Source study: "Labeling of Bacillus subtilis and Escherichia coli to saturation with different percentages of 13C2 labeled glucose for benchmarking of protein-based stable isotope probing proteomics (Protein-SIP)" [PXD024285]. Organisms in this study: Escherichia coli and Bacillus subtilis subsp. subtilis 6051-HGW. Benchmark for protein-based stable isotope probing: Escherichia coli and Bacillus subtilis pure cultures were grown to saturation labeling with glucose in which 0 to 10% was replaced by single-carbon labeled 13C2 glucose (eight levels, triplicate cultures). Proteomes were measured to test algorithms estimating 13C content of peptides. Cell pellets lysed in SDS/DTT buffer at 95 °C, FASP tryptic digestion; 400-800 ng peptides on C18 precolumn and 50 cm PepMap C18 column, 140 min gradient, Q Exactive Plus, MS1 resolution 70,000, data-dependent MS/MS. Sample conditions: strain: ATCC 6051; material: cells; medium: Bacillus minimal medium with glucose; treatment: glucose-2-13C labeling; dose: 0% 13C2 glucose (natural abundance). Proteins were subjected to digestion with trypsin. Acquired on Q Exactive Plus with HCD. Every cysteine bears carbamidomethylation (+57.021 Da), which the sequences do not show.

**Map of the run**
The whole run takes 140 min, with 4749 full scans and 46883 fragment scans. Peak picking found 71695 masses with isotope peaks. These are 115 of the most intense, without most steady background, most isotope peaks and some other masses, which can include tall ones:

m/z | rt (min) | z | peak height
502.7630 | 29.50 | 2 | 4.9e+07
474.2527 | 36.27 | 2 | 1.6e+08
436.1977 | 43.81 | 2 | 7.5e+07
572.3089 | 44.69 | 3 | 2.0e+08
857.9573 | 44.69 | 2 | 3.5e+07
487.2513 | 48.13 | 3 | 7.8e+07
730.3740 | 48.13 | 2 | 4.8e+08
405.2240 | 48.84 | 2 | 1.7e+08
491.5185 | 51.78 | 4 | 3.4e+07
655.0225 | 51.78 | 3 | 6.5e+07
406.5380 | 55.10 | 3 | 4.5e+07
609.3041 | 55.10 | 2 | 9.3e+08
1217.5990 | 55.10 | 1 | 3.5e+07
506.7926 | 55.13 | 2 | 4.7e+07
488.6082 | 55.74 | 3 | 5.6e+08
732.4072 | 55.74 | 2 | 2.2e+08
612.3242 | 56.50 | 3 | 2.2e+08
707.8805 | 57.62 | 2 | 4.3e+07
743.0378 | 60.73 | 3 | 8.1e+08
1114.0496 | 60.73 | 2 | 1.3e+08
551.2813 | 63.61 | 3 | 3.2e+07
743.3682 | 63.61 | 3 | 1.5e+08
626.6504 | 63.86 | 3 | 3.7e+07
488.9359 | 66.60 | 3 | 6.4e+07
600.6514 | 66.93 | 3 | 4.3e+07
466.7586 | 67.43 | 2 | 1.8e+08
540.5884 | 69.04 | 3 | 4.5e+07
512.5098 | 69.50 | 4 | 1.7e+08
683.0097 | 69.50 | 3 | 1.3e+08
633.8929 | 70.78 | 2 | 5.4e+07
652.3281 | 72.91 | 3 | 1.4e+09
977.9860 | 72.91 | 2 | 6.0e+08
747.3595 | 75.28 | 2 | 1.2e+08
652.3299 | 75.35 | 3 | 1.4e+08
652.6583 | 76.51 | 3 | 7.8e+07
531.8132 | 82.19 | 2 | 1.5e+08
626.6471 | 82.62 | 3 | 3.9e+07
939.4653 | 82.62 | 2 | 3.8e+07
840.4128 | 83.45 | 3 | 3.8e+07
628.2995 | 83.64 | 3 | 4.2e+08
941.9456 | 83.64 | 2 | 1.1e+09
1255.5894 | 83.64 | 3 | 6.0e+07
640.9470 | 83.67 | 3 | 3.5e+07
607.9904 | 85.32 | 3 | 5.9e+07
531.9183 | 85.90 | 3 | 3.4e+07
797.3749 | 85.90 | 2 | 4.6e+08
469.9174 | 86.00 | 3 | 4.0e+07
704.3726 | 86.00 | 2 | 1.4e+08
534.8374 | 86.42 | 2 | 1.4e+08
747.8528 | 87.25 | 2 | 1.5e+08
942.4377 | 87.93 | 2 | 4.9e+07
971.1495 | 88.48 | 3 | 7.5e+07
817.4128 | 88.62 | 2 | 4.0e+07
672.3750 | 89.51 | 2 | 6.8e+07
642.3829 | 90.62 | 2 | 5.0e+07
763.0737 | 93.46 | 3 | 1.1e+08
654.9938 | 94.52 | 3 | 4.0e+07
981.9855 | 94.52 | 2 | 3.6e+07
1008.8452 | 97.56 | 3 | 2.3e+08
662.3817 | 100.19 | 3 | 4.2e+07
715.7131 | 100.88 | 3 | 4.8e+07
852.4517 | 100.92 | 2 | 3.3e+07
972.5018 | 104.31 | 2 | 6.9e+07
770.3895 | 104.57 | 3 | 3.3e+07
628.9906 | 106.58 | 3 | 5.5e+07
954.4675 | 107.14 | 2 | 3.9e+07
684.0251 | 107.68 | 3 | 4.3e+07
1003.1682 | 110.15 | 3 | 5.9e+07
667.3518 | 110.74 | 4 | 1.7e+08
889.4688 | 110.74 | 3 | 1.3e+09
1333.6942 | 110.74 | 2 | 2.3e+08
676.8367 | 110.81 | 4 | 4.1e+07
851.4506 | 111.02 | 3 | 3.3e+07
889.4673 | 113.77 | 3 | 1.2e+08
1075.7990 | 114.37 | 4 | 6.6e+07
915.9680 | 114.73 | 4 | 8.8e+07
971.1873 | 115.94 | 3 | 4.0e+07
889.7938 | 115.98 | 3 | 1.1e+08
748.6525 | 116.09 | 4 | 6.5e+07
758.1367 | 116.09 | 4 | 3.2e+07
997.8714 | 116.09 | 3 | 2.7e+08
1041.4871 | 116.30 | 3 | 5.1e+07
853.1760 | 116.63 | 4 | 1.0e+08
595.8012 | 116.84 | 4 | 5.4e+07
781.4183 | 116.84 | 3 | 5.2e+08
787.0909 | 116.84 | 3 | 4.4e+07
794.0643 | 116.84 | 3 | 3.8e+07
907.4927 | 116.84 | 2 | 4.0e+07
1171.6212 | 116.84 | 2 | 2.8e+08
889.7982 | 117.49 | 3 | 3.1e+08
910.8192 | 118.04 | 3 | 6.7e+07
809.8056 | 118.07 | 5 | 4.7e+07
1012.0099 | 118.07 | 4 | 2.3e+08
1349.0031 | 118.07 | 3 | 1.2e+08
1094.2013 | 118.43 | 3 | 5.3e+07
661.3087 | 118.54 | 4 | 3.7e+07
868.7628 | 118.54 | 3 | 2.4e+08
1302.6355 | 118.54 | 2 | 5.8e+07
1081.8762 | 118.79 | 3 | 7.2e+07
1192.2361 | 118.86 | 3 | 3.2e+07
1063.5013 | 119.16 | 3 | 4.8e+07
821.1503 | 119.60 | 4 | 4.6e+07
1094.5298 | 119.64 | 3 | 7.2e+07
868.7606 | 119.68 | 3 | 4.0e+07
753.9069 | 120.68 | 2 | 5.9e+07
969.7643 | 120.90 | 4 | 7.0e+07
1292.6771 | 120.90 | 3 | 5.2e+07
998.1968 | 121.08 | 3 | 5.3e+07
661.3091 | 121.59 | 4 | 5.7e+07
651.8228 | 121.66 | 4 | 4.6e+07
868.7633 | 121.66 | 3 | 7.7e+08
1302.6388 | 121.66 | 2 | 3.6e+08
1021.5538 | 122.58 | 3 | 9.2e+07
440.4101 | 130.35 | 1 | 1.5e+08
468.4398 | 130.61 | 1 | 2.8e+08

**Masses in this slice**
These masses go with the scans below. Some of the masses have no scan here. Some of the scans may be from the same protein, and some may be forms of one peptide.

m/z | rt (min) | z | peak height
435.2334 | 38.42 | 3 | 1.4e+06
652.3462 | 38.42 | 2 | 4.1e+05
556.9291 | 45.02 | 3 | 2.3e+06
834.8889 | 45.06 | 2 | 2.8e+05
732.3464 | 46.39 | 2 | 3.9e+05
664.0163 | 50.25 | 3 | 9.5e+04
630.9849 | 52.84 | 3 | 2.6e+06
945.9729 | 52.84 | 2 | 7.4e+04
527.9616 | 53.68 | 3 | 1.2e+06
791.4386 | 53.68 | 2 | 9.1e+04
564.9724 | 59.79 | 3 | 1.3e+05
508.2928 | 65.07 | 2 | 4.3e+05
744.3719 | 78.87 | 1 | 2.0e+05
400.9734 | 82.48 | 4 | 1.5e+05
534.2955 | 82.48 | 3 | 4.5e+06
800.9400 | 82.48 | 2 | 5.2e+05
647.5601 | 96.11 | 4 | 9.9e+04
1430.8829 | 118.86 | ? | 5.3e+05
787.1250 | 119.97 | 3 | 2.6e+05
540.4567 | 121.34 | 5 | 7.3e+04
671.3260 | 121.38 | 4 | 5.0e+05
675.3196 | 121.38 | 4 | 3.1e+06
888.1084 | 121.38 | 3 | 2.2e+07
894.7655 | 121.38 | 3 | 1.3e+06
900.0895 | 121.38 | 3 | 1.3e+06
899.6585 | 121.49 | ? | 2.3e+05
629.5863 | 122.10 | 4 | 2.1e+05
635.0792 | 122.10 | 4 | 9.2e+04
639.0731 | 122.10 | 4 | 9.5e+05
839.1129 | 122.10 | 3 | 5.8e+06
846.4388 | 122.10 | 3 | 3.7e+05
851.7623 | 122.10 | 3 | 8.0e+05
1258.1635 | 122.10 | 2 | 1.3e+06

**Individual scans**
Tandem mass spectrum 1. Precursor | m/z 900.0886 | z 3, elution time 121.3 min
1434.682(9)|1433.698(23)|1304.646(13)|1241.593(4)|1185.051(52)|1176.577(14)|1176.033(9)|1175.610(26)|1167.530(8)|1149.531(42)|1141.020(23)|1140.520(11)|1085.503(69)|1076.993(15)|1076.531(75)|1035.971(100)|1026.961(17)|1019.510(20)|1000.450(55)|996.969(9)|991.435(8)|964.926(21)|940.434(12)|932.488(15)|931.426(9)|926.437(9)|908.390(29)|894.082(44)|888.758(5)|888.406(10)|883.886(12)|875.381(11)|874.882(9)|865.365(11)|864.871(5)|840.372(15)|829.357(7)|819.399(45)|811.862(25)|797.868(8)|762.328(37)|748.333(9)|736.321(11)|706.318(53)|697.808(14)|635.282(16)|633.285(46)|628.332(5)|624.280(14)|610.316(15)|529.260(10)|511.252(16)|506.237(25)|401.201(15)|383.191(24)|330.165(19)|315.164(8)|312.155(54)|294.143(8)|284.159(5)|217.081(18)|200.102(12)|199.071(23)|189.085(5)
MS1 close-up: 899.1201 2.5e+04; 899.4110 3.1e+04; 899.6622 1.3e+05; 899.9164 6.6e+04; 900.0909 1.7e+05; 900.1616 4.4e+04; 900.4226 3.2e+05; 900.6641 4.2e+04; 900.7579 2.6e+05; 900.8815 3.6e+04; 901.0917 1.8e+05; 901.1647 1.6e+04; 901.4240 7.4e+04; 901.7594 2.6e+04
Fragment assignments: 506.237: y4, 635.282: y5 +E, 706.318: y6 +A, 819.399: y7 +I, 932.488: y8 +L, 1019.510: y9 +S, 1076.531: y10 +G, 1175.610: y11 +V, 1304.646: y12 +E, 1433.698: y13 +E, 829.357: y15(2+) +AD(ca), 864.871: y16(2+) +A, 908.390: y17(2+) +S, 964.926: y18(2+) +I, 1000.450: y19(2+) +A, 1035.971: y20(2+) +A, 1085.503: y21(2+) +V, 1149.531: y22(2+) +Q, 1185.051: y23(2+) +A, 1241.593: y24(2+) +I, 217.081: b2 +ES, 330.165: b3 +I, 401.201: b4 +A, 529.260: b5 +Q, 628.332: b6 +V, 991.435: y19-H2O(2+), 1026.961: y20-H2O(2+), 1076.993: y21-NH3(2+), 1140.520: y22-H2O(2+), 1141.020: y22-NH3(2+), 1176.033: y23-H2O(2+), 199.071: b2-H2O, 312.155: b3-H2O, 383.191: b4-H2O, 511.252: b5-H2O, 610.316: b6-H2O, 189.085: a2, 894.082: parent-H2O(3+), 200.102: internal-AQ
Interpretation: ESIAQVAAISAADEEVGSLIAEAMER, carrying a calcium ion in place of two protons (+37.947 Da) at an undetermined site
Reliability: fairly confident, 90%
Could also be: none found
Protein: Chaperonin GroEL (groEL, P28598)

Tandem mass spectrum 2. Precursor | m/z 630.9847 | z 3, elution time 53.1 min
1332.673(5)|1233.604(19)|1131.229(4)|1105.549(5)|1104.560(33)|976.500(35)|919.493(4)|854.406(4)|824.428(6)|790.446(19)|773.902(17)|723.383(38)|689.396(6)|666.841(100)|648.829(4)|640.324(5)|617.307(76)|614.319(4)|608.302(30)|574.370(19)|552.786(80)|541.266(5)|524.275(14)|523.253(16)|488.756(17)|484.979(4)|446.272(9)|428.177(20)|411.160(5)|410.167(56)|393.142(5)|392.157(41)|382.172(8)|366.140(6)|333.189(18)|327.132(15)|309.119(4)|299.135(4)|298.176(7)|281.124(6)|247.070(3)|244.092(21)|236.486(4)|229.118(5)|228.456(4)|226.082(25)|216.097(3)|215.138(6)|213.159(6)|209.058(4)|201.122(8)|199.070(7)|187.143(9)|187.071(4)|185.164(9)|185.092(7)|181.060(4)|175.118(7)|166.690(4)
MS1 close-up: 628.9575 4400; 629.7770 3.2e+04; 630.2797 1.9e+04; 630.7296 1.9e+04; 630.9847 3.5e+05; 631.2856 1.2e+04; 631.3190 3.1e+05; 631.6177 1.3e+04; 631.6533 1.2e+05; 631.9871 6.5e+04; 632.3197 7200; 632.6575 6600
Fragment assignments: 175.118: y1 +R, 333.189: y3 +SA, 446.272: y4 +I, 574.370: y5 +K, 689.396: y6 +D, 790.446: y7 +T, 919.493: y8 +E, 976.500: y9 +G, 488.756: y9(2+), 524.275: y10(2+) +A, 1104.560: y11 +G, 552.786: y11(2+), 1233.604: y12 +E, 617.307: y12(2+), 1332.673: y13 +V, 666.841: y13(2+), 723.383: y14(2+) +I, 773.902: y15(2+) +T, 824.428: y16(2+) +T, 244.092: b2 +EN, 608.302: y12-H2O(2+), 226.082: b2-H2O, 327.132: b3-H2O, 428.177: b4-H2O, 541.266: b5-H2O, 640.324: b6-H2O, 216.097: a2, 185.164: internal-IV-CO, 187.071: internal-EG, 187.143: internal-TI-CO, 201.122: internal-IS, 213.159: internal-IV, 215.138: internal-TI, 229.118: internal-VE
Interpretation: ENTTIVEGAGETDKISAR
Reliability: confident, 99%
Could also be: none found
Protein: Chaperonin GroEL (groEL, P28598)

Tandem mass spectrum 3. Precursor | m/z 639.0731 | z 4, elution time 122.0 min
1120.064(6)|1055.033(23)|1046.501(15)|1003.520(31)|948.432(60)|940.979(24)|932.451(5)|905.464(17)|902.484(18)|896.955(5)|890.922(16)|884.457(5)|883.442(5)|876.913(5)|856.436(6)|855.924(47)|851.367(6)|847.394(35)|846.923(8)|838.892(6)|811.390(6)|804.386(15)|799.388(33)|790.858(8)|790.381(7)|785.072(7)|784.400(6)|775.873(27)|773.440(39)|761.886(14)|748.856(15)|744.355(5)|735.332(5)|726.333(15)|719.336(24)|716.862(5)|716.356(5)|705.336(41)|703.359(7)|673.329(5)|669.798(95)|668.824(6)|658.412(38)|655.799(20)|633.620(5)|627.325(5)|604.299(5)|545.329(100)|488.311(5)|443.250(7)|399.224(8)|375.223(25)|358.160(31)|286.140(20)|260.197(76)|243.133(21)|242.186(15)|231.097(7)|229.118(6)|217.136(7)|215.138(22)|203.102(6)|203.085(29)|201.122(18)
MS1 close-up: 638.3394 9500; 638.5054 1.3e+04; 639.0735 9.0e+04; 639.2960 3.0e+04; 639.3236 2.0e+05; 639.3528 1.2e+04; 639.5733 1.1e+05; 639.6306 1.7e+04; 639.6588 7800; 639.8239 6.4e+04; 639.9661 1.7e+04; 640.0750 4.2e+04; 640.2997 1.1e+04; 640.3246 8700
Fragment assignments: 260.197: y2 +LK, 375.223: y3 +D, 488.311: y4 +L, 545.329: y5 +G, 658.412: y6 +L, 773.440: y7 +D, 902.484: y8 +E, 1003.520: y9 +T, 748.856: y14(2+), 799.388: y15(2+) +T, 855.924: y16(2+) +L, 905.464: y17(2+) +V, 940.979: y18(2+) +A, 1055.033: y20(2+) +DI, 203.085: b2 +AM, 673.329: b6, 744.355: b7 +A, 242.186: y2-H2O, 790.381: y15-H2O(2+), 846.923: y16-H2O(2+), 896.955: y17-NH3(2+), 201.122: internal-DI-CO, 203.102: internal-TE-CO, 215.138: internal-LT, 229.118: internal-DI, 231.097: internal-TE, 243.133: internal-LE, 286.140: internal-DLG, 358.160: internal-LED, 399.224: internal-DIAV, 443.250: internal-VITE
Interpretation: AMLEDIAVLTGGEVITEDLGLDLK plus a calcium ion in place of two protons (+37.947 Da), site not determined
Reliability: fairly confident, 90%
Could also be: none found
Protein: Chaperonin GroEL (groEL, P28598)

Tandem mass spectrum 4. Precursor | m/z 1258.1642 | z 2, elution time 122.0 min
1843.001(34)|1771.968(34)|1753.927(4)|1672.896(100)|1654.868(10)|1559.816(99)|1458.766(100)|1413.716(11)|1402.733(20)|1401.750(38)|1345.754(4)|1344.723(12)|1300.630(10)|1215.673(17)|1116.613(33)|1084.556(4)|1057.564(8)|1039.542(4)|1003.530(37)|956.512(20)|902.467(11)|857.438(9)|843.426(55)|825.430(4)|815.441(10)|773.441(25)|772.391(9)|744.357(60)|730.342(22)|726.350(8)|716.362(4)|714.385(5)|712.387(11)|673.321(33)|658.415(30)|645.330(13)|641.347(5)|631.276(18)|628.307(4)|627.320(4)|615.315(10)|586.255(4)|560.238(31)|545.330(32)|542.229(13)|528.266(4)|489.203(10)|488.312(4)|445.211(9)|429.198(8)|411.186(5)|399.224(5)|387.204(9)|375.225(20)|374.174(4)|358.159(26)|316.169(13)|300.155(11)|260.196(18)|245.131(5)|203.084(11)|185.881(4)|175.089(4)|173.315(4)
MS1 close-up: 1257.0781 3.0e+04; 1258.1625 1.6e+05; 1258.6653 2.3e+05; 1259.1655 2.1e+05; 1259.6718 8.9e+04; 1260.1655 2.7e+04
Compared with scan 3, this peptide measures about 37.95 Da lighter. Recurring here: that scan's b7, y2, y3, y4, y5, y6, y7 and y9.
Fragment assignments: 260.196: y2 +LK, 375.225: y3 +D, 488.312: y4 +L, 545.330: y5 +G, 658.415: y6 +L, 773.441: y7 +D, 1003.530: y9 +TE, 1116.613: y10 +I, 1215.673: y11 +V, 1344.723: y12 +E, 1401.750: y13 +G, 1458.766: y14 +G, 1559.816: y15 +T, 1672.896: y16 +L, 1771.968: y17 +V, 1843.001: y18 +A, 203.084: b2 +AM, 316.169: b3 +L, 445.211: b4 +E, 560.238: b5 +D, 673.321: b6 +I, 744.357: b7 +A, 843.426: b8 +V, 956.512: b9 +L, 1057.564: b10 +T, 1300.630: b13 +GGE, 542.229: b5-H2O, 726.350: b7-H2O, 1039.542: b10-H2O, 175.089: a2, 645.330: a6, 716.362: a7, 245.131: internal-ML, 300.155: internal-DIA, 358.159: internal-LED, 374.174: internal-MLE, 399.224: internal-DIAV, 429.198: internal-EDIA, 489.203: internal-MLED
Interpretation: AMLEDIAVLTGGEVITEDLGLDLK
Reliability: confident, 99%
Could also be: none found
Protein: Chaperonin GroEL (groEL, P28598)

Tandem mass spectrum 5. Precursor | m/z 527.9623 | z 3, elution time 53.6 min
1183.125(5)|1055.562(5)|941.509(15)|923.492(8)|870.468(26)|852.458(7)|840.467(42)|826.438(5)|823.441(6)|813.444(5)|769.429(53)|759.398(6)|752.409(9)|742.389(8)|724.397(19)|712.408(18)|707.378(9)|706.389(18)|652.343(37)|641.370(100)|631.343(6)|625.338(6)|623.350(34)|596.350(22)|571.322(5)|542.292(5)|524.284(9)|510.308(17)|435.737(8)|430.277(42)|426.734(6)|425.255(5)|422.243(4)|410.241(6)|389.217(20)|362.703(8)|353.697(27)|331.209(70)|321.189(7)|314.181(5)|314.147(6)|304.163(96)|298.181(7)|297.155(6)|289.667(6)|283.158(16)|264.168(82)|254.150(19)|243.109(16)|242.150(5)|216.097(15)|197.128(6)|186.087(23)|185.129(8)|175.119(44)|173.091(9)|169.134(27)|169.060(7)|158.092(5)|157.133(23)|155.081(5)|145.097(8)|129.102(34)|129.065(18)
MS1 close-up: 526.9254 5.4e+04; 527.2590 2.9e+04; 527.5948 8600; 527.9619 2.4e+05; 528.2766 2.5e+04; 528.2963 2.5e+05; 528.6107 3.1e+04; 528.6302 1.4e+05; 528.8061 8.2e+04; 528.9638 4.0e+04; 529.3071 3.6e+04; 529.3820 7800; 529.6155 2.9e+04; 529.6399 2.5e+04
Fragment assignments: 175.119: y1 +R, 331.209: y3 +GV, 430.277: y4 +V, 264.168: y5(2+) +P, 712.408: y7 +AN, 769.429: y8 +G, 840.467: y9 +A, 542.292: b5, 813.444: b8 +VTA, 870.468: b9 +G, 435.737: b9(2+), 941.509: b10 +A, 158.092: y1-NH3, 314.181: y3-NH3, 510.308: y5-NH3, 752.409: y8-NH3, 823.441: y9-NH3, 169.060: b2-H2O, 410.241: b4-H2O, 524.284: b5-H2O, 623.350: b6-H2O, 724.397: b7-H2O, 362.703: b7-H2O(2+), 852.458: b9-H2O, 426.734: b9-H2O(2+), 923.492: b10-H2O, 129.065: internal-AG, 145.097: internal-TA-CO, 155.081: internal-TA-H2O, 169.134: internal-PV-CO, 173.091: internal-TA, 186.087: internal-AN, 197.128: internal-PV, 243.109: internal-GAN, 254.150: internal-PVG, 314.147: internal-AGAN
Interpretation: EGLKNVTAGANPVGVR
Reliability: confident, 98%
Could also be: none found
Protein: Chaperonin GroEL (groEL, P28598)

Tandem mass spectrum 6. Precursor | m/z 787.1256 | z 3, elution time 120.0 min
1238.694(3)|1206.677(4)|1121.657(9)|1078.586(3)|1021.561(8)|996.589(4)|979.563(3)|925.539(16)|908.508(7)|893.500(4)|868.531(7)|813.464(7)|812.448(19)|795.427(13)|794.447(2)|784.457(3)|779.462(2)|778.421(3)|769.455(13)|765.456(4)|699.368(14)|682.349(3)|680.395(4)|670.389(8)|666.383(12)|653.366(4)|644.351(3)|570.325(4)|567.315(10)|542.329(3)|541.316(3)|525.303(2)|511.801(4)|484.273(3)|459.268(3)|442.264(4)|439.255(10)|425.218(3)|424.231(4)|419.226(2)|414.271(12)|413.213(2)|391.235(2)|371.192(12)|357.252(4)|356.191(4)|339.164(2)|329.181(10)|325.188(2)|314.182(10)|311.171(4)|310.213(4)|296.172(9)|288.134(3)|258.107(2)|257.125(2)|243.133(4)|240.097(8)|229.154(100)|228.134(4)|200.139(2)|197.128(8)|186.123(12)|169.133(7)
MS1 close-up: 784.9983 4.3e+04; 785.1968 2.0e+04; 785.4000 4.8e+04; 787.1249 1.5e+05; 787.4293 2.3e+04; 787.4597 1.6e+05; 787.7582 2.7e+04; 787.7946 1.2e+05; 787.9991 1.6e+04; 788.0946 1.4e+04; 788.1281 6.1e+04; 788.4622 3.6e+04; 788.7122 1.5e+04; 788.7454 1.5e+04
Fragment assignments: 229.154: y2 +PL, 357.252: y3 +K, 414.271: y4 +G, 542.329: y5 +Q, 670.389: y6 +Q, 769.455: y7 +V, 868.531: y8 +V, 996.589: y9 +Q, 1238.694: y11 +LE, 329.181: b3 +ITN, 442.264: b4 +I, 570.325: b5 +Q, 699.368: b6 +E, 812.448: b7 +I, 925.539: b8 +L, 1121.657: b10 +PV, 525.303: y5-NH3, 653.366: y6-NH3, 979.563: y9-NH3, 765.456: y14-H2O(2+), 197.128: b2-H2O, 311.171: b3-H2O, 682.349: b6-NH3, 794.447: b7-H2O, 795.427: b7-NH3, 908.508: b8-NH3, 784.457: a7, 186.123: internal-GK, 200.139: internal-NI-CO, 228.134: internal-NI, 240.097: internal-QE-H2O, 243.133: internal-EI, 257.125: internal-QQ, 258.107: internal-QE, 310.213: internal-LPV, 314.182: internal-QGK, 356.191: internal-NIQ, 371.192: internal-IQE, 413.213: internal-VQQG, 439.255: internal-PVLE, 484.273: internal-IQEI, 567.315: internal-PVLEQ, 666.383: internal-PVLEQV
Interpretation: ITNIQEILPVLEQVVQQGKPL
Reliability: confident, 99%
Could also be: none found
Protein: Chaperonin GroEL (groEL, P28598)

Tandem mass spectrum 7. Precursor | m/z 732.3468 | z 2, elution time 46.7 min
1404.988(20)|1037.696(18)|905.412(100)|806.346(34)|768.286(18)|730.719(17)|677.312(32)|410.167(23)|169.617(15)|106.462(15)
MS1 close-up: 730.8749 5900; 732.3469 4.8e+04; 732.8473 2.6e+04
Against scan 2, this peptide measures about 427.25 Da lighter. Shifted by that mass: scan 2's y11 to 677.312 (y7 here), y12 to 806.346 (y8 here), y13 to 905.412 (y9 here).
Fragment assignments: 677.312: y7, 806.346: y8 +E, 905.412: y9 +V
Interpretation: ENTTIVEGAGETDK
Reliability: tentative, 60%
Could also be: something else (tentative, 40%)
Protein: Chaperonin GroEL (groEL, P28598), if the peptide is right

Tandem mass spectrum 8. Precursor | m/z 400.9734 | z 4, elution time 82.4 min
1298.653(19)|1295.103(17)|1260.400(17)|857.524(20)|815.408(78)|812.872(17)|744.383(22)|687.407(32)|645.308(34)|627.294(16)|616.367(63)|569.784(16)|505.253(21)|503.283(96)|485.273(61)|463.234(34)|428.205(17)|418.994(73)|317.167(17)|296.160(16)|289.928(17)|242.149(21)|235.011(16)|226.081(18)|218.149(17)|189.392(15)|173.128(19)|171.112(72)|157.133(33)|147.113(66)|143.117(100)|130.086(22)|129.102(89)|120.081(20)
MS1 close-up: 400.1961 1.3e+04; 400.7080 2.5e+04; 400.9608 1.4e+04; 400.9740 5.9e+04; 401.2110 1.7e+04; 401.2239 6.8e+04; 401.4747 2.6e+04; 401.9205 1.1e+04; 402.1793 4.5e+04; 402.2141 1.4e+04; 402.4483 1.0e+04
Fragment assignments: 147.113: y1 +K, 503.283: y4 +ENL, 616.367: y5 +I, 687.407: y6 +A, 857.524: y8 +AV, 317.167: b3 +KGM, 645.308: b6 +EQA, 744.383: b7 +V, 815.408: b8 +A, 129.102: y1-H2O, 130.086: y1-NH3, 485.273: y4-H2O, 428.205: b4-H2O, 627.294: b6-H2O, 143.117: internal-AV-CO, 171.112: internal-AV, 242.149: internal-AVA
Interpretation: KGMEQAVAVAIENLK
Reliability: confident, 99%
Could also be: none found
Protein: Chaperonin GroEL (groEL, P28598)

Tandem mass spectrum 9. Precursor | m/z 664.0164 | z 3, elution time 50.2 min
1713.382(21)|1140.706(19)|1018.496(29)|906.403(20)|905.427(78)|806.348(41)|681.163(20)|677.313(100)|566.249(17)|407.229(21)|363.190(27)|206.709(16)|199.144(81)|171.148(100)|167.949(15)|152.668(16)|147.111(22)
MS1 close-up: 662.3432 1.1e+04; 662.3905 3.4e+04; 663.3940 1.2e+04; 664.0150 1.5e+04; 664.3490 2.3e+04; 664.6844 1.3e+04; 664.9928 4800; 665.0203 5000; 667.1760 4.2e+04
Fragment assignments: 147.111: y1 +K, 363.190: y3 +TD, 677.313: y7, 806.348: y8 +E, 905.427: y9 +V, 1018.496: y10 +I, 199.144: b2 +VV, 171.148: a2
Interpretation: VVVTKENTTIVEGAGETDK
Reliability: fairly confident, 90%
Could also be: none found
Protein: Chaperonin GroEL (groEL, P28598)

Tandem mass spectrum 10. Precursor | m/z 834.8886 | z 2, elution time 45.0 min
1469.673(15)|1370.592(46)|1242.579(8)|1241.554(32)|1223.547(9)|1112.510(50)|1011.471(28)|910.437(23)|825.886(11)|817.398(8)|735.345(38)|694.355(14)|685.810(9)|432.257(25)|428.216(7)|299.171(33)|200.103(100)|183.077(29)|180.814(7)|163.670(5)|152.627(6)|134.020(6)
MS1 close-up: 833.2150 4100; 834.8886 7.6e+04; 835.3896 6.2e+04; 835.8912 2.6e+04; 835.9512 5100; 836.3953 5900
Fragment assignments: 432.257: y3 +REK, 694.355: y5 +FD, 910.437: y7 +SE, 1011.471: y8 +T, 1112.510: y9 +T, 1241.554: y10 +E, 1370.592: y11 +E, 685.810: y11(2+), 1469.673: y12 +V, 735.345: y12(2+), 200.103: b2 +AQ, 299.171: b3 +V, 428.216: b4 +E, 1223.547: y10-H2O, 183.077: b2-NH3, 825.886: parent-H2O(2+)
Interpretation: AQVEETTSEFDREK
Reliability: confident, 99%
Could also be: none found
Protein: Chaperonin GroEL (groEL, P28598)

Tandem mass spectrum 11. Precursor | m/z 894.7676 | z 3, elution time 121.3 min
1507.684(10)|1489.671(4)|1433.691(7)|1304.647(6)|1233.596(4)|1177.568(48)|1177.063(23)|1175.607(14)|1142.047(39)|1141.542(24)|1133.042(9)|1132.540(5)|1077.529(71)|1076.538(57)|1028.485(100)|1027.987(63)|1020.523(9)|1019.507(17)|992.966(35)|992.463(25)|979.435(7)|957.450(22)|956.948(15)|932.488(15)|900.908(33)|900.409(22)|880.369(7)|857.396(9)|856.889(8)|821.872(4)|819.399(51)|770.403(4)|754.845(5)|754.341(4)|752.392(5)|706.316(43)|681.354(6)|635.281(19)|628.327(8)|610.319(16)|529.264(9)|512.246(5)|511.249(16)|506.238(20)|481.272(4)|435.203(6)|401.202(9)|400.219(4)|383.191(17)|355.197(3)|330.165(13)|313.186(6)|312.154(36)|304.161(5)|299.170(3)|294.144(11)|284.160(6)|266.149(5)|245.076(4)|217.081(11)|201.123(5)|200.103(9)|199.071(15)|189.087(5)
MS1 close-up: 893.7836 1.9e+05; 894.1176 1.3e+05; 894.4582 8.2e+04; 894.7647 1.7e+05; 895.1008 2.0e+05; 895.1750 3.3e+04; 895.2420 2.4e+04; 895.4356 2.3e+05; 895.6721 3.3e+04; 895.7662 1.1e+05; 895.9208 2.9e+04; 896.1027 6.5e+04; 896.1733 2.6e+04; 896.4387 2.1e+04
Relative to scan 1, the neutral mass is about 15.96 Da lighter. Shared peaks include that scan's y6, y7, y8, y9, y10, y11, y12 and y13. Shifted by that mass, divided by the ion's charge: scan 1's y16(2+) to 856.889, y17(2+) to 900.409, y18(2+) to 956.948, y19(2+) to 992.463, y20(2+) to 1027.987.
Fragment assignments: 304.161: y2 +ER, 435.203: y3 +M, 506.238: y4 +A, 635.281: y5 +E, 706.316: y6 +A, 819.399: y7 +I, 932.488: y8 +L, 1019.507: y9 +S, 1076.538: y10 +G, 1175.607: y11 +V, 1304.647: y12 +E, 1433.691: y13 +E, 856.889: y16(2+) +AAD(na), 900.409: y17(2+) +S, 956.948: y18(2+) +I, 992.463: y19(2+) +A, 1027.987: y20(2+) +A, 1077.529: y21(2+) +V, 1141.542: y22(2+) +Q, 1177.063: y23(2+) +A, 217.081: b2 +ES, 330.165: b3 +I, 401.202: b4 +A, 529.264: b5 +Q, 628.327: b6 +V, 770.403: b8 +AA, 1507.684: b15, 1132.540: y22-H2O(2+), 1133.042: y22-NH3(2+), 199.071: b2-H2O, 312.154: b3-H2O, 383.191: b4-H2O, 511.249: b5-H2O, 610.319: b6-H2O, 681.354: b7-H2O, 752.392: b8-H2O, 1489.671: b15-H2O, 189.087: a2, 200.103: internal-AQ, 201.123: internal-SI, 299.170: internal-AQV, 313.186: internal-IAQ, 400.219: internal-SIAQ, 857.396: y16(2+) isotope, 900.908: y17(2+) isotope, 957.450: y18(2+) isotope, 992.966: y19(2+) isotope, 1028.485: y20(2+) isotope, 1142.047: y22(2+) isotope, 1177.568: y23(2+) isotope
Interpretation: ESIAQVAAISAADEEVGSLIAEAMER + a sodium ion in place of a proton (+21.982 Da) (site open)
Reliability: fairly confident, 90%
Could also be: none found
Protein: Chaperonin GroEL (groEL, P28598)

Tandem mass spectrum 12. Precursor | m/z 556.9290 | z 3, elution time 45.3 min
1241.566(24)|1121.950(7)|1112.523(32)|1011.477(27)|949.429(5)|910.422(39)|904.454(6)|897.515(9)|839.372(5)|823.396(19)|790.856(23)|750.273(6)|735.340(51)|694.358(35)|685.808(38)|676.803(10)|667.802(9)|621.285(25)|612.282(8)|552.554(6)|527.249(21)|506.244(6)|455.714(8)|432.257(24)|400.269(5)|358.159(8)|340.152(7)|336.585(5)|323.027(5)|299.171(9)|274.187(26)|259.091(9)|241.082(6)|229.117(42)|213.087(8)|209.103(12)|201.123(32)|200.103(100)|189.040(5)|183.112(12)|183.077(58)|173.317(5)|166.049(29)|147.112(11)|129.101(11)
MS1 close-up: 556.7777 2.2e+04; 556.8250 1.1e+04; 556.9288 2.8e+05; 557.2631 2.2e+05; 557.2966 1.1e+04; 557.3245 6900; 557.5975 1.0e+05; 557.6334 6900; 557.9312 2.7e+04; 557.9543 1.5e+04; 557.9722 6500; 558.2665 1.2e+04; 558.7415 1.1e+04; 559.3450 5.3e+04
Same neutral mass as scan 10, at another charge and at about the same time. Recurring here: that scan's y3, y5, y7, y8, y9, y10, y11(2+) and y12(2+).
Fragment assignments: 147.112: y1 +K, 432.257: y3 +RE, 694.358: y5 +FD, 823.396: y6 +E, 910.422: y7 +S, 455.714: y7(2+), 1011.477: y8 +T, 506.244: y8(2+), 1112.523: y9 +T, 1241.566: y10 +E, 621.285: y10(2+), 685.808: y11(2+) +E, 735.340: y12(2+) +V, 200.103: b2 +AQ, 299.171: b3 +V, 129.101: y1-H2O, 612.282: y10-H2O(2+), 676.803: y11-H2O(2+), 790.856: y13-NH3(2+), 183.077: b2-NH3, 201.123: internal-VE-CO, 229.117: internal-VE, 241.082: internal-EE-H2O, 259.091: internal-EE, 340.152: internal-VEE-H2O, 358.159: internal-VEE
Interpretation: AQVEETTSEFDREK
Reliability: confident, 99%
Could also be: none found
Protein: Chaperonin GroEL (groEL, P28598)

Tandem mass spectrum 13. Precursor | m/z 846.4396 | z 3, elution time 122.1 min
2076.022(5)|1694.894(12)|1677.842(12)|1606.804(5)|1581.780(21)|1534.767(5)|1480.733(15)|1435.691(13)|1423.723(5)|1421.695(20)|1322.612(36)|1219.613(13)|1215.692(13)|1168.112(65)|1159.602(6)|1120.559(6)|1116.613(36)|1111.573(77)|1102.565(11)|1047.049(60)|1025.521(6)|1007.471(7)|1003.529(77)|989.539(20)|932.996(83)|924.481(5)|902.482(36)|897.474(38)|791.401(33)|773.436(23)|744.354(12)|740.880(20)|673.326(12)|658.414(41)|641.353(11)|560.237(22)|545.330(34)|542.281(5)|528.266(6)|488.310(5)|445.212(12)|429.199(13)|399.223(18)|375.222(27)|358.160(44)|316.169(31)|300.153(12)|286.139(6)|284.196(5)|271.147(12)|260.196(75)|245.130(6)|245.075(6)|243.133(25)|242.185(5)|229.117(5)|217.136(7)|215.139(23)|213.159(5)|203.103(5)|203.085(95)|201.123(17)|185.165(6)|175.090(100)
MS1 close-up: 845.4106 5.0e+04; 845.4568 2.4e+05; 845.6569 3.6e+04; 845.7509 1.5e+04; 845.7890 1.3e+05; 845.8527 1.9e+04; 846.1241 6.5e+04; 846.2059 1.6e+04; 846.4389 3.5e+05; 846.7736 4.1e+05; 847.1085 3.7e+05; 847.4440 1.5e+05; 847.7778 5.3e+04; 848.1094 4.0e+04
Compared with scan 4, the neutral mass is about 21.98 Da heavier. Shared peaks include that scan's y3, y4, y5, y6, y7, y9, y10 and y11. Moved by the same mass: that scan's b13 to 1322.612, y13 to 1423.723, y14 to 1480.733, y15 to 1581.780, y16 to 1694.894.
Fragment assignments: 260.196: y2 +LK, 375.222: y3 +D, 488.310: y4 +L, 545.330: y5 +G, 658.414: y6 +L, 773.436: y7 +D, 902.482: y8 +E, 1003.529: y9 +T, 1116.613: y10 +I, 1215.692: y11 +V, 1423.723: y13 +GE(na), 1480.733: y14 +G, 740.880: y14(2+), 1581.780: y15 +T, 791.401: y15(2+), 1694.894: y16 +L, 897.474: y17(2+) +V, 932.996: y18(2+) +A, 989.539: y19(2+) +I, 1047.049: y20(2+) +D, 1111.573: y21(2+) +E, 1168.112: y22(2+) +L, 203.085: b2 +AM, 316.169: b3 +L, 445.212: b4 +E, 560.237: b5 +D, 673.326: b6 +I, 744.354: b7 +A, 1322.612: b13, 1421.695: b14 +V, 1534.767: b15 +I, 242.185: y2-H2O, 1677.842: y16-NH3, 924.481: y18-NH3(2+), 1102.565: y21-H2O(2+), 1159.602: y22-NH3(2+), 175.090: a2, 185.165: internal-VL-CO, 201.123: internal-DI-CO, 213.159: internal-VL, 215.139: internal-LT, 217.136: internal-ML-CO, 229.117: internal-DI, 243.133: internal-LE, 245.075: internal-ED, 245.130: internal-ML, 284.196: internal-IAV, 286.139: internal-DLG, 300.153: internal-DIA, 358.160: internal-LED, 399.223: internal-DIAV, 429.199: internal-EDIA
Interpretation: AMLEDIAVLTGGEVITEDLGLDLK with a sodium ion in place of a proton (+21.982 Da) (unlocalised)
Reliability: fairly confident, 90%
Could also be: none found
Protein: Chaperonin GroEL (groEL, P28598)

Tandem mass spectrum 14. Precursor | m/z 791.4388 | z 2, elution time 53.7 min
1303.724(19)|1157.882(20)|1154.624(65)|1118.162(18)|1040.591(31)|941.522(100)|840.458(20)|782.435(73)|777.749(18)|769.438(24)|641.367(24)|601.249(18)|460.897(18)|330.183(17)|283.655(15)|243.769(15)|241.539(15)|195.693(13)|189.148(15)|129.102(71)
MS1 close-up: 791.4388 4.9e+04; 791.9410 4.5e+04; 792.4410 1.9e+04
The same neutral mass as scan 5, in a different charge state and at about the same time. Shared peaks include scan 5's b10, y8 and y9.
Fragment assignments: 769.438: y8, 840.458: y9 +A, 1040.591: y11 +VT, 1154.624: y12 +N, 641.367: b6, 941.522: b10, 782.435: parent-H2O(2+)
Interpretation: EGLKNVTAGANPVGVR
Reliability: fairly confident, 90%
Could also be: none found
Protein: Chaperonin GroEL (groEL, P28598)

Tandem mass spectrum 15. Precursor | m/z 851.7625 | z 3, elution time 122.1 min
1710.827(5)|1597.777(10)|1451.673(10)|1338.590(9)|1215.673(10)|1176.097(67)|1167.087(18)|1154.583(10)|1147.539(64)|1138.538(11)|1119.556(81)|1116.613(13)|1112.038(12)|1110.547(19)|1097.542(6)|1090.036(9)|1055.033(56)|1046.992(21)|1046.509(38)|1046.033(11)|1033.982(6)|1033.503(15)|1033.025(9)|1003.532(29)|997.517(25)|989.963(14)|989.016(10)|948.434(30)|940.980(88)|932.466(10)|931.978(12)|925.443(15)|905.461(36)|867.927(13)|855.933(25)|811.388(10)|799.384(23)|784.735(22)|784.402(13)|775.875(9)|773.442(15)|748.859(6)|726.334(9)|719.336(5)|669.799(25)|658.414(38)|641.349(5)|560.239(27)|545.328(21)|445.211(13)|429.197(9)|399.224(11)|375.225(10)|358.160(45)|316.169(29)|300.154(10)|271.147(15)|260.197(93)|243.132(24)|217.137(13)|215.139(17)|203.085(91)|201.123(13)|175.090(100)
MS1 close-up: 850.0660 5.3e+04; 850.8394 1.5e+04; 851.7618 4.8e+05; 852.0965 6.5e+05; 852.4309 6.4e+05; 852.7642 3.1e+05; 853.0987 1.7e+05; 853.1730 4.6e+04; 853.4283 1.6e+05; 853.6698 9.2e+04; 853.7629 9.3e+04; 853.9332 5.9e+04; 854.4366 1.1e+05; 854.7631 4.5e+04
Relative to scan 4, this peptide measures about 37.95 Da heavier. Shared peaks include scan 4's y2, y3, y5, y6, y7, y9, y10 and y11. Shifted by that mass: scan 4's b13 to 1338.590, y15 to 1597.777, y16 to 1710.827.
Fragment assignments: 260.197: y2 +LK, 375.225: y3 +D, 545.328: y5 +GL, 658.414: y6 +L, 773.442: y7 +D, 1003.532: y9 +TE, 1116.613: y10 +I, 1215.673: y11 +V, 748.859: y14(2+) +GGE(k), 1597.777: y15 +T, 799.384: y15(2+), 1710.827: y16 +L, 855.933: y16(2+), 905.461: y17(2+) +V, 940.980: y18(2+) +A, 997.517: y19(2+) +I, 1055.033: y20(2+) +D, 1119.556: y21(2+) +E, 1176.097: y22(2+) +L, 784.402: y22(3+), 203.085: b2 +AM, 316.169: b3 +L, 445.211: b4 +E, 560.239: b5 +D, 1338.590: b13, 931.978: y18-H2O(2+), 932.466: y18-NH3(2+), 989.016: y19-NH3(2+), 1046.033: y20-H2O(2+), 1046.509: y20-NH3(2+), 1110.547: y21-H2O(2+), 1167.087: y22-H2O(2+), 175.090: a2, 215.139: internal-LT, 243.132: internal-LE, 300.154: internal-DIA, 358.160: internal-LED, 399.224: internal-DIAV, 429.197: internal-EDIA, 784.735: y22(3+) isotope
Interpretation: AMLEDIAVLTGGEVITEDLGLDLK plus a potassium ion in place of a proton (+37.956 Da), site not determined
Reliability: fairly confident, 90%
Could also be: none found
Protein: Chaperonin GroEL (groEL, P28598)

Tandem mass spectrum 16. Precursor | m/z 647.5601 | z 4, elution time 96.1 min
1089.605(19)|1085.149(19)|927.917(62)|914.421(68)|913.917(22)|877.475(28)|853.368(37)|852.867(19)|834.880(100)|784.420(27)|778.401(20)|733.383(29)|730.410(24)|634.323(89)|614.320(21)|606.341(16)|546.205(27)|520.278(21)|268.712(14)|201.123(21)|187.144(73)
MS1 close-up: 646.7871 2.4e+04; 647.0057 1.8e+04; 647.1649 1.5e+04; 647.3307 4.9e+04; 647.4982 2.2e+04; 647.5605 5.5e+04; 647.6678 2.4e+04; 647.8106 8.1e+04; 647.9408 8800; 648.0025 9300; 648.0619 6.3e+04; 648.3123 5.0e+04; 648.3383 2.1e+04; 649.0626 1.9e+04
Fragment assignments: 520.278: y4, 634.323: y5 +N, 733.383: y6 +V, 852.867: y15(2+), 614.320: b5, 784.420: b7 +IG, 834.880: b16(2+), 927.917: b17(2+) +W, 853.368: y15(2+) isotope
Interpretation: LKNEEIGVGFNAATGEWVNMIEK with a calcium ion in place of two protons (+37.947 Da); the site is not settled
Reliability: tentative, 40%
Could also be: something else (tentative, 60%)
Protein: Chaperonin GroEL (groEL, P28598), if the peptide is right

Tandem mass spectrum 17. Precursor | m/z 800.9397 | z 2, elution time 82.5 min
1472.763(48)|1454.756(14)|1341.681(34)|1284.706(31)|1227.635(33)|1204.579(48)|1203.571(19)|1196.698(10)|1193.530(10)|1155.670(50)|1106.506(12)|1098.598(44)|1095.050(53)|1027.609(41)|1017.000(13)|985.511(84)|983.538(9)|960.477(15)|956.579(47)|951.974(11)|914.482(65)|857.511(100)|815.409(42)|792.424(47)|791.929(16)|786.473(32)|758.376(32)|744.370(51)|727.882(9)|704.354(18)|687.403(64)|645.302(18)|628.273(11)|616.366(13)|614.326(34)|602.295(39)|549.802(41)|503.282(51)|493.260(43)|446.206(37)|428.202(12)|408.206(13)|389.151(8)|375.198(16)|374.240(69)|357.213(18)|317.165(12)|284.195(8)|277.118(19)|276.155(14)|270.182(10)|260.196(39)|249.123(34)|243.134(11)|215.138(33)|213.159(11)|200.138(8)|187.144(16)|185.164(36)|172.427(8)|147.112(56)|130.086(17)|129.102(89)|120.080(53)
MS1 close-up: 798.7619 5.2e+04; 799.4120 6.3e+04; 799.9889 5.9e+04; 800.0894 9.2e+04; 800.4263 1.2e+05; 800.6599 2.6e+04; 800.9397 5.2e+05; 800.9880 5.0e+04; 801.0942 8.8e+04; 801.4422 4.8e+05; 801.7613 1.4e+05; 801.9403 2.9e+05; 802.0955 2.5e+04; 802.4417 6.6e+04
The same neutral mass as scan 8, at another charge and at about the same time. Recurring here: that scan's b6, b7, b8, y1, y4, y5, y6 and y8.
Fragment assignments: 147.112: y1 +K, 260.196: y2 +L, 374.240: y3 +N, 503.282: y4 +E, 616.366: y5 +I, 687.403: y6 +A, 786.473: y7 +V, 857.511: y8 +A, 956.579: y9 +V, 1027.609: y10 +A, 1155.670: y11 +Q, 1284.706: y12 +E, 1472.763: y14 +GM, 317.165: b3 +KGM, 446.206: b4 +E, 645.302: b6 +QA, 744.370: b7 +V, 815.409: b8 +A, 408.206: b8(2+), 914.482: b9 +V, 985.511: b10 +A, 493.260: b10(2+), 1098.598: b11 +I, 549.802: b11(2+), 1227.635: b12 +E, 614.326: b12(2+), 1341.681: b13 +N, 1454.756: b14 +L, 727.882: b14(2+), 129.102: y1-H2O, 130.086: y1-NH3, 357.213: y3-NH3, 428.202: b4-H2O, 628.273: b6-NH3, 791.929: parent-H2O(2+), 792.424: parent-NH3(2+), 215.138: internal-IE-CO, 243.134: internal-IE, 270.182: internal-VAV, 284.195: internal-VAI, 389.151: internal-MEQ
Interpretation: KGMEQAVAVAIENLK
Reliability: confident, 99%
Could also be: none found
Protein: Chaperonin GroEL (groEL, P28598)

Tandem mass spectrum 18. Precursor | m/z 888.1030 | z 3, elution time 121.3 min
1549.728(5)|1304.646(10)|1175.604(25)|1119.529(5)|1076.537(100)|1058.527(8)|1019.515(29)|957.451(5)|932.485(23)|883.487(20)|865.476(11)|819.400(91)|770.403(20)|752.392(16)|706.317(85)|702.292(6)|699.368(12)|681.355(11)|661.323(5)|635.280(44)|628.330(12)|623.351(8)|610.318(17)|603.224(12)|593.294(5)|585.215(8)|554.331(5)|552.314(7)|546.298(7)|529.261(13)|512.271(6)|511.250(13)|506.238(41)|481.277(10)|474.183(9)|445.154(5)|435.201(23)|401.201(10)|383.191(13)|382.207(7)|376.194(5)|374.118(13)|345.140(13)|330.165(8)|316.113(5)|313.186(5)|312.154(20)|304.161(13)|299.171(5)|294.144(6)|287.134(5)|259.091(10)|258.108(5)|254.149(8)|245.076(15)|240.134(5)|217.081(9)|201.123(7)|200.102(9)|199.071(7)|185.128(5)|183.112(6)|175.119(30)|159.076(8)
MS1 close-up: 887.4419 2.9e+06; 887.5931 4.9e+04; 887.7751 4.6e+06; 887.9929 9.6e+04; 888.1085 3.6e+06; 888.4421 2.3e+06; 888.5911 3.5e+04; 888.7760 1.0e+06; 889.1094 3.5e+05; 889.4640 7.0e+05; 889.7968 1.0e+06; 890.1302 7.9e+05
Fragment assignments: 175.119: y1 +R, 304.161: y2 +E, 511.250: y9(2+), 217.081: b2 +ES, 330.165: b3 +I, 401.201: b4 +A, 529.261: b5 +Q, 628.330: b6 +V, 699.368: b7 +A, 770.403: b8 +A, 883.487: b9 +I, 287.134: y2-NH3, 199.071: b2-H2O, 312.154: b3-H2O, 383.191: b4-H2O, 610.318: b6-H2O, 681.355: b7-H2O, 752.392: b8-H2O, 865.476: b9-H2O, 258.108: internal-AAD, 299.171: internal-AQV, 313.186: internal-IAQ, 316.113: internal-ADE, 345.140: internal-SAAD, 374.118: internal-DEE, 445.154: internal-ADEE
Interpretation: ESIAQVAAISAADEEVGSLVAEAM(ox)ER
Reliability: fairly confident, 90%
Could also be: none found
Protein: a variant or close relative of Chaperonin GroEL (groEL, P28598)

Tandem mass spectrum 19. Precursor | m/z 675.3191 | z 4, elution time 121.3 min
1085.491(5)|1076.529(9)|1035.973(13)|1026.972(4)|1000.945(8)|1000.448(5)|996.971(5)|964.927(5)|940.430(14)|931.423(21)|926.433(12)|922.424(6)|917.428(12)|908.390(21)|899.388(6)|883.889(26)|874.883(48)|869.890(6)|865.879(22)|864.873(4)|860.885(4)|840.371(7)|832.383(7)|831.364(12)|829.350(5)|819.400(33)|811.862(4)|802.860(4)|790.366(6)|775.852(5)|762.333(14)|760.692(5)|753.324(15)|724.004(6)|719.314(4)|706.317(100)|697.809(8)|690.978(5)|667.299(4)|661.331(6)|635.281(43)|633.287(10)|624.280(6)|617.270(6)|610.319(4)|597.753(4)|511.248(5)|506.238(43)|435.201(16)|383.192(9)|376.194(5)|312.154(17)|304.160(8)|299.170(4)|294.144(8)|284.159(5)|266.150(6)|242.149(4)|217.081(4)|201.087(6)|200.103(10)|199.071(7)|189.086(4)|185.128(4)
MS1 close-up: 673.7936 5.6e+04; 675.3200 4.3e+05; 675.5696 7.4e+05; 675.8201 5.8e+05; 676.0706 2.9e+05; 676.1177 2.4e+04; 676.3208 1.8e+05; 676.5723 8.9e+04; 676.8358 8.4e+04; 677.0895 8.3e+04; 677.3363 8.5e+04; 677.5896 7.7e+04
The same neutral mass as scan 1, at another charge and at about the same time. A modification may sit on another residue here, which would move the fragments between the two sites. The peaks in common include that scan's y7, y10, y15(2+), y16(2+), y17(2+), y18(2+), y19(2+) and y20(2+).
Fragment assignments: 304.160: y2 +ER, 435.201: y3 +M, 506.238: y4 +A, 635.281: y5 +E, 706.317: y6 +A, 819.400: y7 +I, 1076.529: y10 +GSL, 829.350: y15(2+), 864.873: y16(2+) +A, 908.390: y17(2+) +S, 964.927: y18(2+) +I, 1000.448: y19(2+) +A, 1035.973: y20(2+) +A, 217.081: b2 +ES, 617.270: y5-H2O, 899.388: y17-H2O(2+), 199.071: b2-H2O, 312.154: b3-H2O, 383.192: b4-H2O, 511.248: b5-H2O, 610.319: b6-H2O, 189.086: a2, 185.128: internal-IA, 200.103: internal-AQ, 201.087: internal-AE, 242.149: internal-VAA, 299.170: internal-AQV, 1000.945: y19(2+) isotope
Interpretation: ESIAQVAAISAADEEVGSLIAEAMER with a calcium ion in place of two protons (+37.947 Da) (unlocalised)
Reliability: fairly confident, 90%
Could also be: none found
Protein: Chaperonin GroEL (groEL, P28598)

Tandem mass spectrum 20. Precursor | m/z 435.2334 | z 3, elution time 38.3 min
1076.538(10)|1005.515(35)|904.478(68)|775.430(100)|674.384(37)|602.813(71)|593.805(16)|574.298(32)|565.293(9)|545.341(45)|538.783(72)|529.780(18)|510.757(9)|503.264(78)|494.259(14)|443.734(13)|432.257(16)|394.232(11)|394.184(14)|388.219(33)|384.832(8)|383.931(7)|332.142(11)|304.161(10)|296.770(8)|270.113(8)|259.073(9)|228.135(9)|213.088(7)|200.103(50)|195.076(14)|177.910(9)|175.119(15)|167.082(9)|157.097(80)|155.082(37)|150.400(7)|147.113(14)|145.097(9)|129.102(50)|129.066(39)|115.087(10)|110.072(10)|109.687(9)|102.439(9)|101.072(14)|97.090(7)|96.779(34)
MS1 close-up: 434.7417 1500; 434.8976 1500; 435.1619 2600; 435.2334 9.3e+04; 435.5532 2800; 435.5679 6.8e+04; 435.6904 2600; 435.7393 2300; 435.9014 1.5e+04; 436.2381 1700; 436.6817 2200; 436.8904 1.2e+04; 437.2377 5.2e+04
Fragment assignments: 175.119: y1 +R, 304.161: y2 +E, 432.257: y3 +K, 545.341: y4 +L, 674.384: y5 +E, 775.430: y6 +T, 388.219: y6(2+), 904.478: y7 +E, 1005.515: y8 +T, 503.264: y8(2+), 538.783: y9(2+) +A, 574.298: y10(2+) +A, 602.813: y11(2+) +G, 157.097: b2 +VG, 228.135: b3 +A, 565.293: b11(2+), 443.734: y7-H2O(2+), 494.259: y8-H2O(2+), 529.780: y9-H2O(2+), 593.805: y11-H2O(2+), 129.102: a2, 101.072: internal-GA-CO, 129.066: internal-GA, 200.103: internal-GAA
Interpretation: VGAATETELKER
Reliability: confident, 99%
Could also be: none found
Protein: Chaperonin GroEL (groEL, P28598)

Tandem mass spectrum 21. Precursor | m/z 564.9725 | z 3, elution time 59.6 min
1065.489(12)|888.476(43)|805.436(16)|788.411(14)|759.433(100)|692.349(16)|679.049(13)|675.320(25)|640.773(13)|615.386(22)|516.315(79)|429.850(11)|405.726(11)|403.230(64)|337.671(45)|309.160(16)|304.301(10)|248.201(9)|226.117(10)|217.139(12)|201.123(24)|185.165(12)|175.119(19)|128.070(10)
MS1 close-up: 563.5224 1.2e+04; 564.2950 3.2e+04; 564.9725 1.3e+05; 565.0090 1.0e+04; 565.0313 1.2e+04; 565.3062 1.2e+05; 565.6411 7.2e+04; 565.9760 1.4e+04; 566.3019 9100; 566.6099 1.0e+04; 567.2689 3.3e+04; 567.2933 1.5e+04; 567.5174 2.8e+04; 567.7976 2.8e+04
Fragment assignments: 175.119: y1 +R, 403.230: y3 +VE, 516.315: y4 +I, 615.386: y5 +V, 759.433: y7 +GS, 888.476: y8 +E, 692.349: b7, 805.436: b8 +L, 309.160: b6-H2O(2+), 675.320: b7-NH3, 337.671: b7-H2O(2+), 788.411: b8-NH3
Interpretation: QIAHNAGLEGSVIVER
Reliability: fairly confident, 90%
Could also be: none found
Protein: Chaperonin GroEL (groEL, P28598)

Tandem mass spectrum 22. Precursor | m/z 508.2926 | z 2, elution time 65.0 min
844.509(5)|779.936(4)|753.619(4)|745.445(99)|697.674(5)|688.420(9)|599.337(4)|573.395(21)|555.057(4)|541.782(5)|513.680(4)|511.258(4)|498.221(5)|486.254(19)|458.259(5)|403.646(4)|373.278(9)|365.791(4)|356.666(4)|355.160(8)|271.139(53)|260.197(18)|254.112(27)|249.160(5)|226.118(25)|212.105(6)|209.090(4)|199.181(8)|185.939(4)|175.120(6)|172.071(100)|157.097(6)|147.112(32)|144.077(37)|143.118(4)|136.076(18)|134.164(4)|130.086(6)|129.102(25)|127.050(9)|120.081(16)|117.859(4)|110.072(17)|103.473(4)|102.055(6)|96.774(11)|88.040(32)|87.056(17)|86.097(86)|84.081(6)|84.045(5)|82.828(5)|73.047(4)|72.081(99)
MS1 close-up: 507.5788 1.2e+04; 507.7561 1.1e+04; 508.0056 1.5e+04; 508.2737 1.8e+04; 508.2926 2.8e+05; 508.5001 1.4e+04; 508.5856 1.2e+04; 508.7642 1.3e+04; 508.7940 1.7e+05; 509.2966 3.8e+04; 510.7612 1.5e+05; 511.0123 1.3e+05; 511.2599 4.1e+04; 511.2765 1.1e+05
Fragment assignments: 147.112: y1 +K, 260.197: y2 +I, 573.395: y5 +VIT, 745.445: y7 +DG, 157.097: b2 +VG, 271.139: b3 +N, 130.086: y1-NH3, 254.112: b3-NH3, 129.102: a2, 144.077: internal-GN-CO, 172.071: internal-GN, 72.081: immonium V, 84.081: immonium K-NH3, 86.097: immonium L/I, 87.056: immonium N, 88.040: immonium D
Interpretation: VGNDGVITIK
Reliability: fairly confident, 95%
Could also be: none found
Protein: a variant or close relative of Chaperonin GroEL (groEL, P28598)

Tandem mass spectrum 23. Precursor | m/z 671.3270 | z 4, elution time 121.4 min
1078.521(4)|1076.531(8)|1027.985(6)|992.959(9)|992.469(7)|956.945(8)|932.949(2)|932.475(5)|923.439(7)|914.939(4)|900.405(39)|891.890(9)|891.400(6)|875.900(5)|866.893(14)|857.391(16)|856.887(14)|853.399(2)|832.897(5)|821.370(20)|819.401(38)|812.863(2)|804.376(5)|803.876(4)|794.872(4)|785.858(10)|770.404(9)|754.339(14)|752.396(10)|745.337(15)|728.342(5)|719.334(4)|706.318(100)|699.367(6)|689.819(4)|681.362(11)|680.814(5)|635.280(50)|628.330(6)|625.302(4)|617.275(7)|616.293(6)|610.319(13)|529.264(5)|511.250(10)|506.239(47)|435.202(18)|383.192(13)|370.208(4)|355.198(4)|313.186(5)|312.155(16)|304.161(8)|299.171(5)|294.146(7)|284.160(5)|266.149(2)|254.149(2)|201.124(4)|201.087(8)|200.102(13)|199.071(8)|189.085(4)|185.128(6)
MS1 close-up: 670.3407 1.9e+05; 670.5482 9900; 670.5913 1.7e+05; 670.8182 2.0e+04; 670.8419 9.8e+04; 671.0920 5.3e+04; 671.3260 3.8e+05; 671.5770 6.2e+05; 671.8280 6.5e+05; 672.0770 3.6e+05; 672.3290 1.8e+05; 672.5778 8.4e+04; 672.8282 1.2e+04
Same neutral mass as scan 11, at another charge and at about the same time. A modification may sit on another residue here, which would move the fragments between the two sites. The peaks in common include that scan's y7, y8, y10, y16(2+), y17(2+), y18(2+), y19(2+) and y20(2+).
Fragment assignments: 304.161: y2 +ER, 435.202: y3 +M, 506.239: y4 +A, 635.280: y5 +E, 706.318: y6 +A, 819.401: y7 +I, 932.475: y8 +L, 1076.531: y10 +GS, 728.342: y13(2+) +EE(na)V, 785.858: y14(2+) +D, 821.370: y15(2+) +A, 856.887: y16(2+) +A, 900.405: y17(2+) +S, 956.945: y18(2+) +I, 992.469: y19(2+) +A, 1027.985: y20(2+) +A, 529.264: b5, 628.330: b6 +V, 699.367: b7 +A, 770.404: b8 +A, 617.275: y5-H2O, 719.334: y13-H2O(2+), 812.863: y15-NH3(2+), 891.400: y17-H2O(2+), 891.890: y17-NH3(2+), 199.071: b2-H2O, 312.155: b3-H2O, 383.192: b4-H2O, 511.250: b5-H2O, 610.319: b6-H2O, 681.362: b7-H2O, 752.396: b8-H2O, 189.085: a2, 185.128: internal-IA, 200.102: internal-AQ, 201.087: internal-AE, 201.124: internal-SI, 299.171: internal-AQV, 313.186: internal-IAQ, 370.208: internal-AQVA, 857.391: y16(2+) isotope
Interpretation: ESIAQVAAISAADEEVGSLIAEAMER with a sodium ion in place of a proton (+21.982 Da); the site is not settled
Reliability: fairly confident, 90%
Could also be: none found
Protein: Chaperonin GroEL (groEL, P28598)

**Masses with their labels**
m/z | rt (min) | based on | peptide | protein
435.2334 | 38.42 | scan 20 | VGAATETELKER | groEL
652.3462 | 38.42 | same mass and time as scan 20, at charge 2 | VGAATETELKER | groEL
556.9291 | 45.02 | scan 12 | AQVEETTSEFDREK | groEL
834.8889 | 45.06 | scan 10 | AQVEETTSEFDREK | groEL
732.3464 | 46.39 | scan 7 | ENTTIVEGAGETDK (uncertain) | groEL, if the peptide is right
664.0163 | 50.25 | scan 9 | VVVTKENTTIVEGAGETDK | groEL
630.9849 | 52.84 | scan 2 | ENTTIVEGAGETDKISAR | groEL
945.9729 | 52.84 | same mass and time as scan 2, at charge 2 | ENTTIVEGAGETDKISAR | groEL
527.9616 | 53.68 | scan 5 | EGLKNVTAGANPVGVR | groEL
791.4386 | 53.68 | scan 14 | EGLKNVTAGANPVGVR | groEL
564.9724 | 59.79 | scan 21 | QIAHNAGLEGSVIVER | groEL
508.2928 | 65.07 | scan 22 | VGNDGVITIK | a variant or close relative of groEL
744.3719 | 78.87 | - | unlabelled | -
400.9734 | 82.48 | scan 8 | KGMEQAVAVAIENLK | groEL
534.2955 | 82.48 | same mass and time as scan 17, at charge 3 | KGMEQAVAVAIENLK | groEL
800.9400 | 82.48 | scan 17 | KGMEQAVAVAIENLK | groEL
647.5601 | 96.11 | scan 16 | LKNEEIGVGFNAATGEWVNMIEK with a calcium ion in place of two protons (+37.947 Da) (unlocalised) (only a guess) | groEL, if the peptide is right
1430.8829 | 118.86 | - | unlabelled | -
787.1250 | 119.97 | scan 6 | ITNIQEILPVLEQVVQQGKPL | groEL
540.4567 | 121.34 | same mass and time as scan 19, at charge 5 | ESIAQVAAISAADEEVGSLIAEAMER and a calcium ion in place of two protons (+37.947 Da), position not fixed by the fragments | groEL
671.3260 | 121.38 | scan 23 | ESIAQVAAISAADEEVGSLIAEAMER and a sodium ion in place of a proton (+21.982 Da), position not fixed by the fragments | groEL
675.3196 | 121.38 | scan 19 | ESIAQVAAISAADEEVGSLIAEAMER, carrying a calcium ion in place of two protons (+37.947 Da) at an undetermined site | groEL
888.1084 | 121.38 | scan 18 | ESIAQVAAISAADEEVGSLVAEAM(ox)ER | a variant or close relative of groEL
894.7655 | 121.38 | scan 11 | ESIAQVAAISAADEEVGSLIAEAMER, carrying a sodium ion in place of a proton (+21.982 Da) at an undetermined site | groEL
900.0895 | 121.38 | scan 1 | ESIAQVAAISAADEEVGSLIAEAMER and a calcium ion in place of two protons (+37.947 Da), position not fixed by the fragments | groEL
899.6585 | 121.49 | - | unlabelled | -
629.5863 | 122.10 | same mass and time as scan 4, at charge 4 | AMLEDIAVLTGGEVITEDLGLDLK | groEL
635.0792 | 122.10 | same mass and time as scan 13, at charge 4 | AMLEDIAVLTGGEVITEDLGLDLK + a sodium ion in place of a proton (+21.982 Da) (site open) | groEL
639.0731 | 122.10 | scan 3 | AMLEDIAVLTGGEVITEDLGLDLK + a calcium ion in place of two protons (+37.947 Da) (site open) | groEL
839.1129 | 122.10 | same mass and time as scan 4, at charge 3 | AMLEDIAVLTGGEVITEDLGLDLK | groEL
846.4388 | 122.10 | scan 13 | AMLEDIAVLTGGEVITEDLGLDLK, carrying a sodium ion in place of a proton (+21.982 Da) at an undetermined site | groEL
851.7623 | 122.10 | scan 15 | AMLEDIAVLTGGEVITEDLGLDLK plus a potassium ion in place of a proton (+37.956 Da), site not determined | groEL
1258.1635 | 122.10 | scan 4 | AMLEDIAVLTGGEVITEDLGLDLK | groEL

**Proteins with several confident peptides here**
- Scans 1, 2, 3, 4, 5, 6, 8, 9, 10, 11, 12, 13, 14, 15, 17, 18, 19, 20, 21, 22 and 23: 12 peptides of Chaperonin GroEL (groEL, P28598) or of its close relatives. Scans 7 and 16 may belong here too.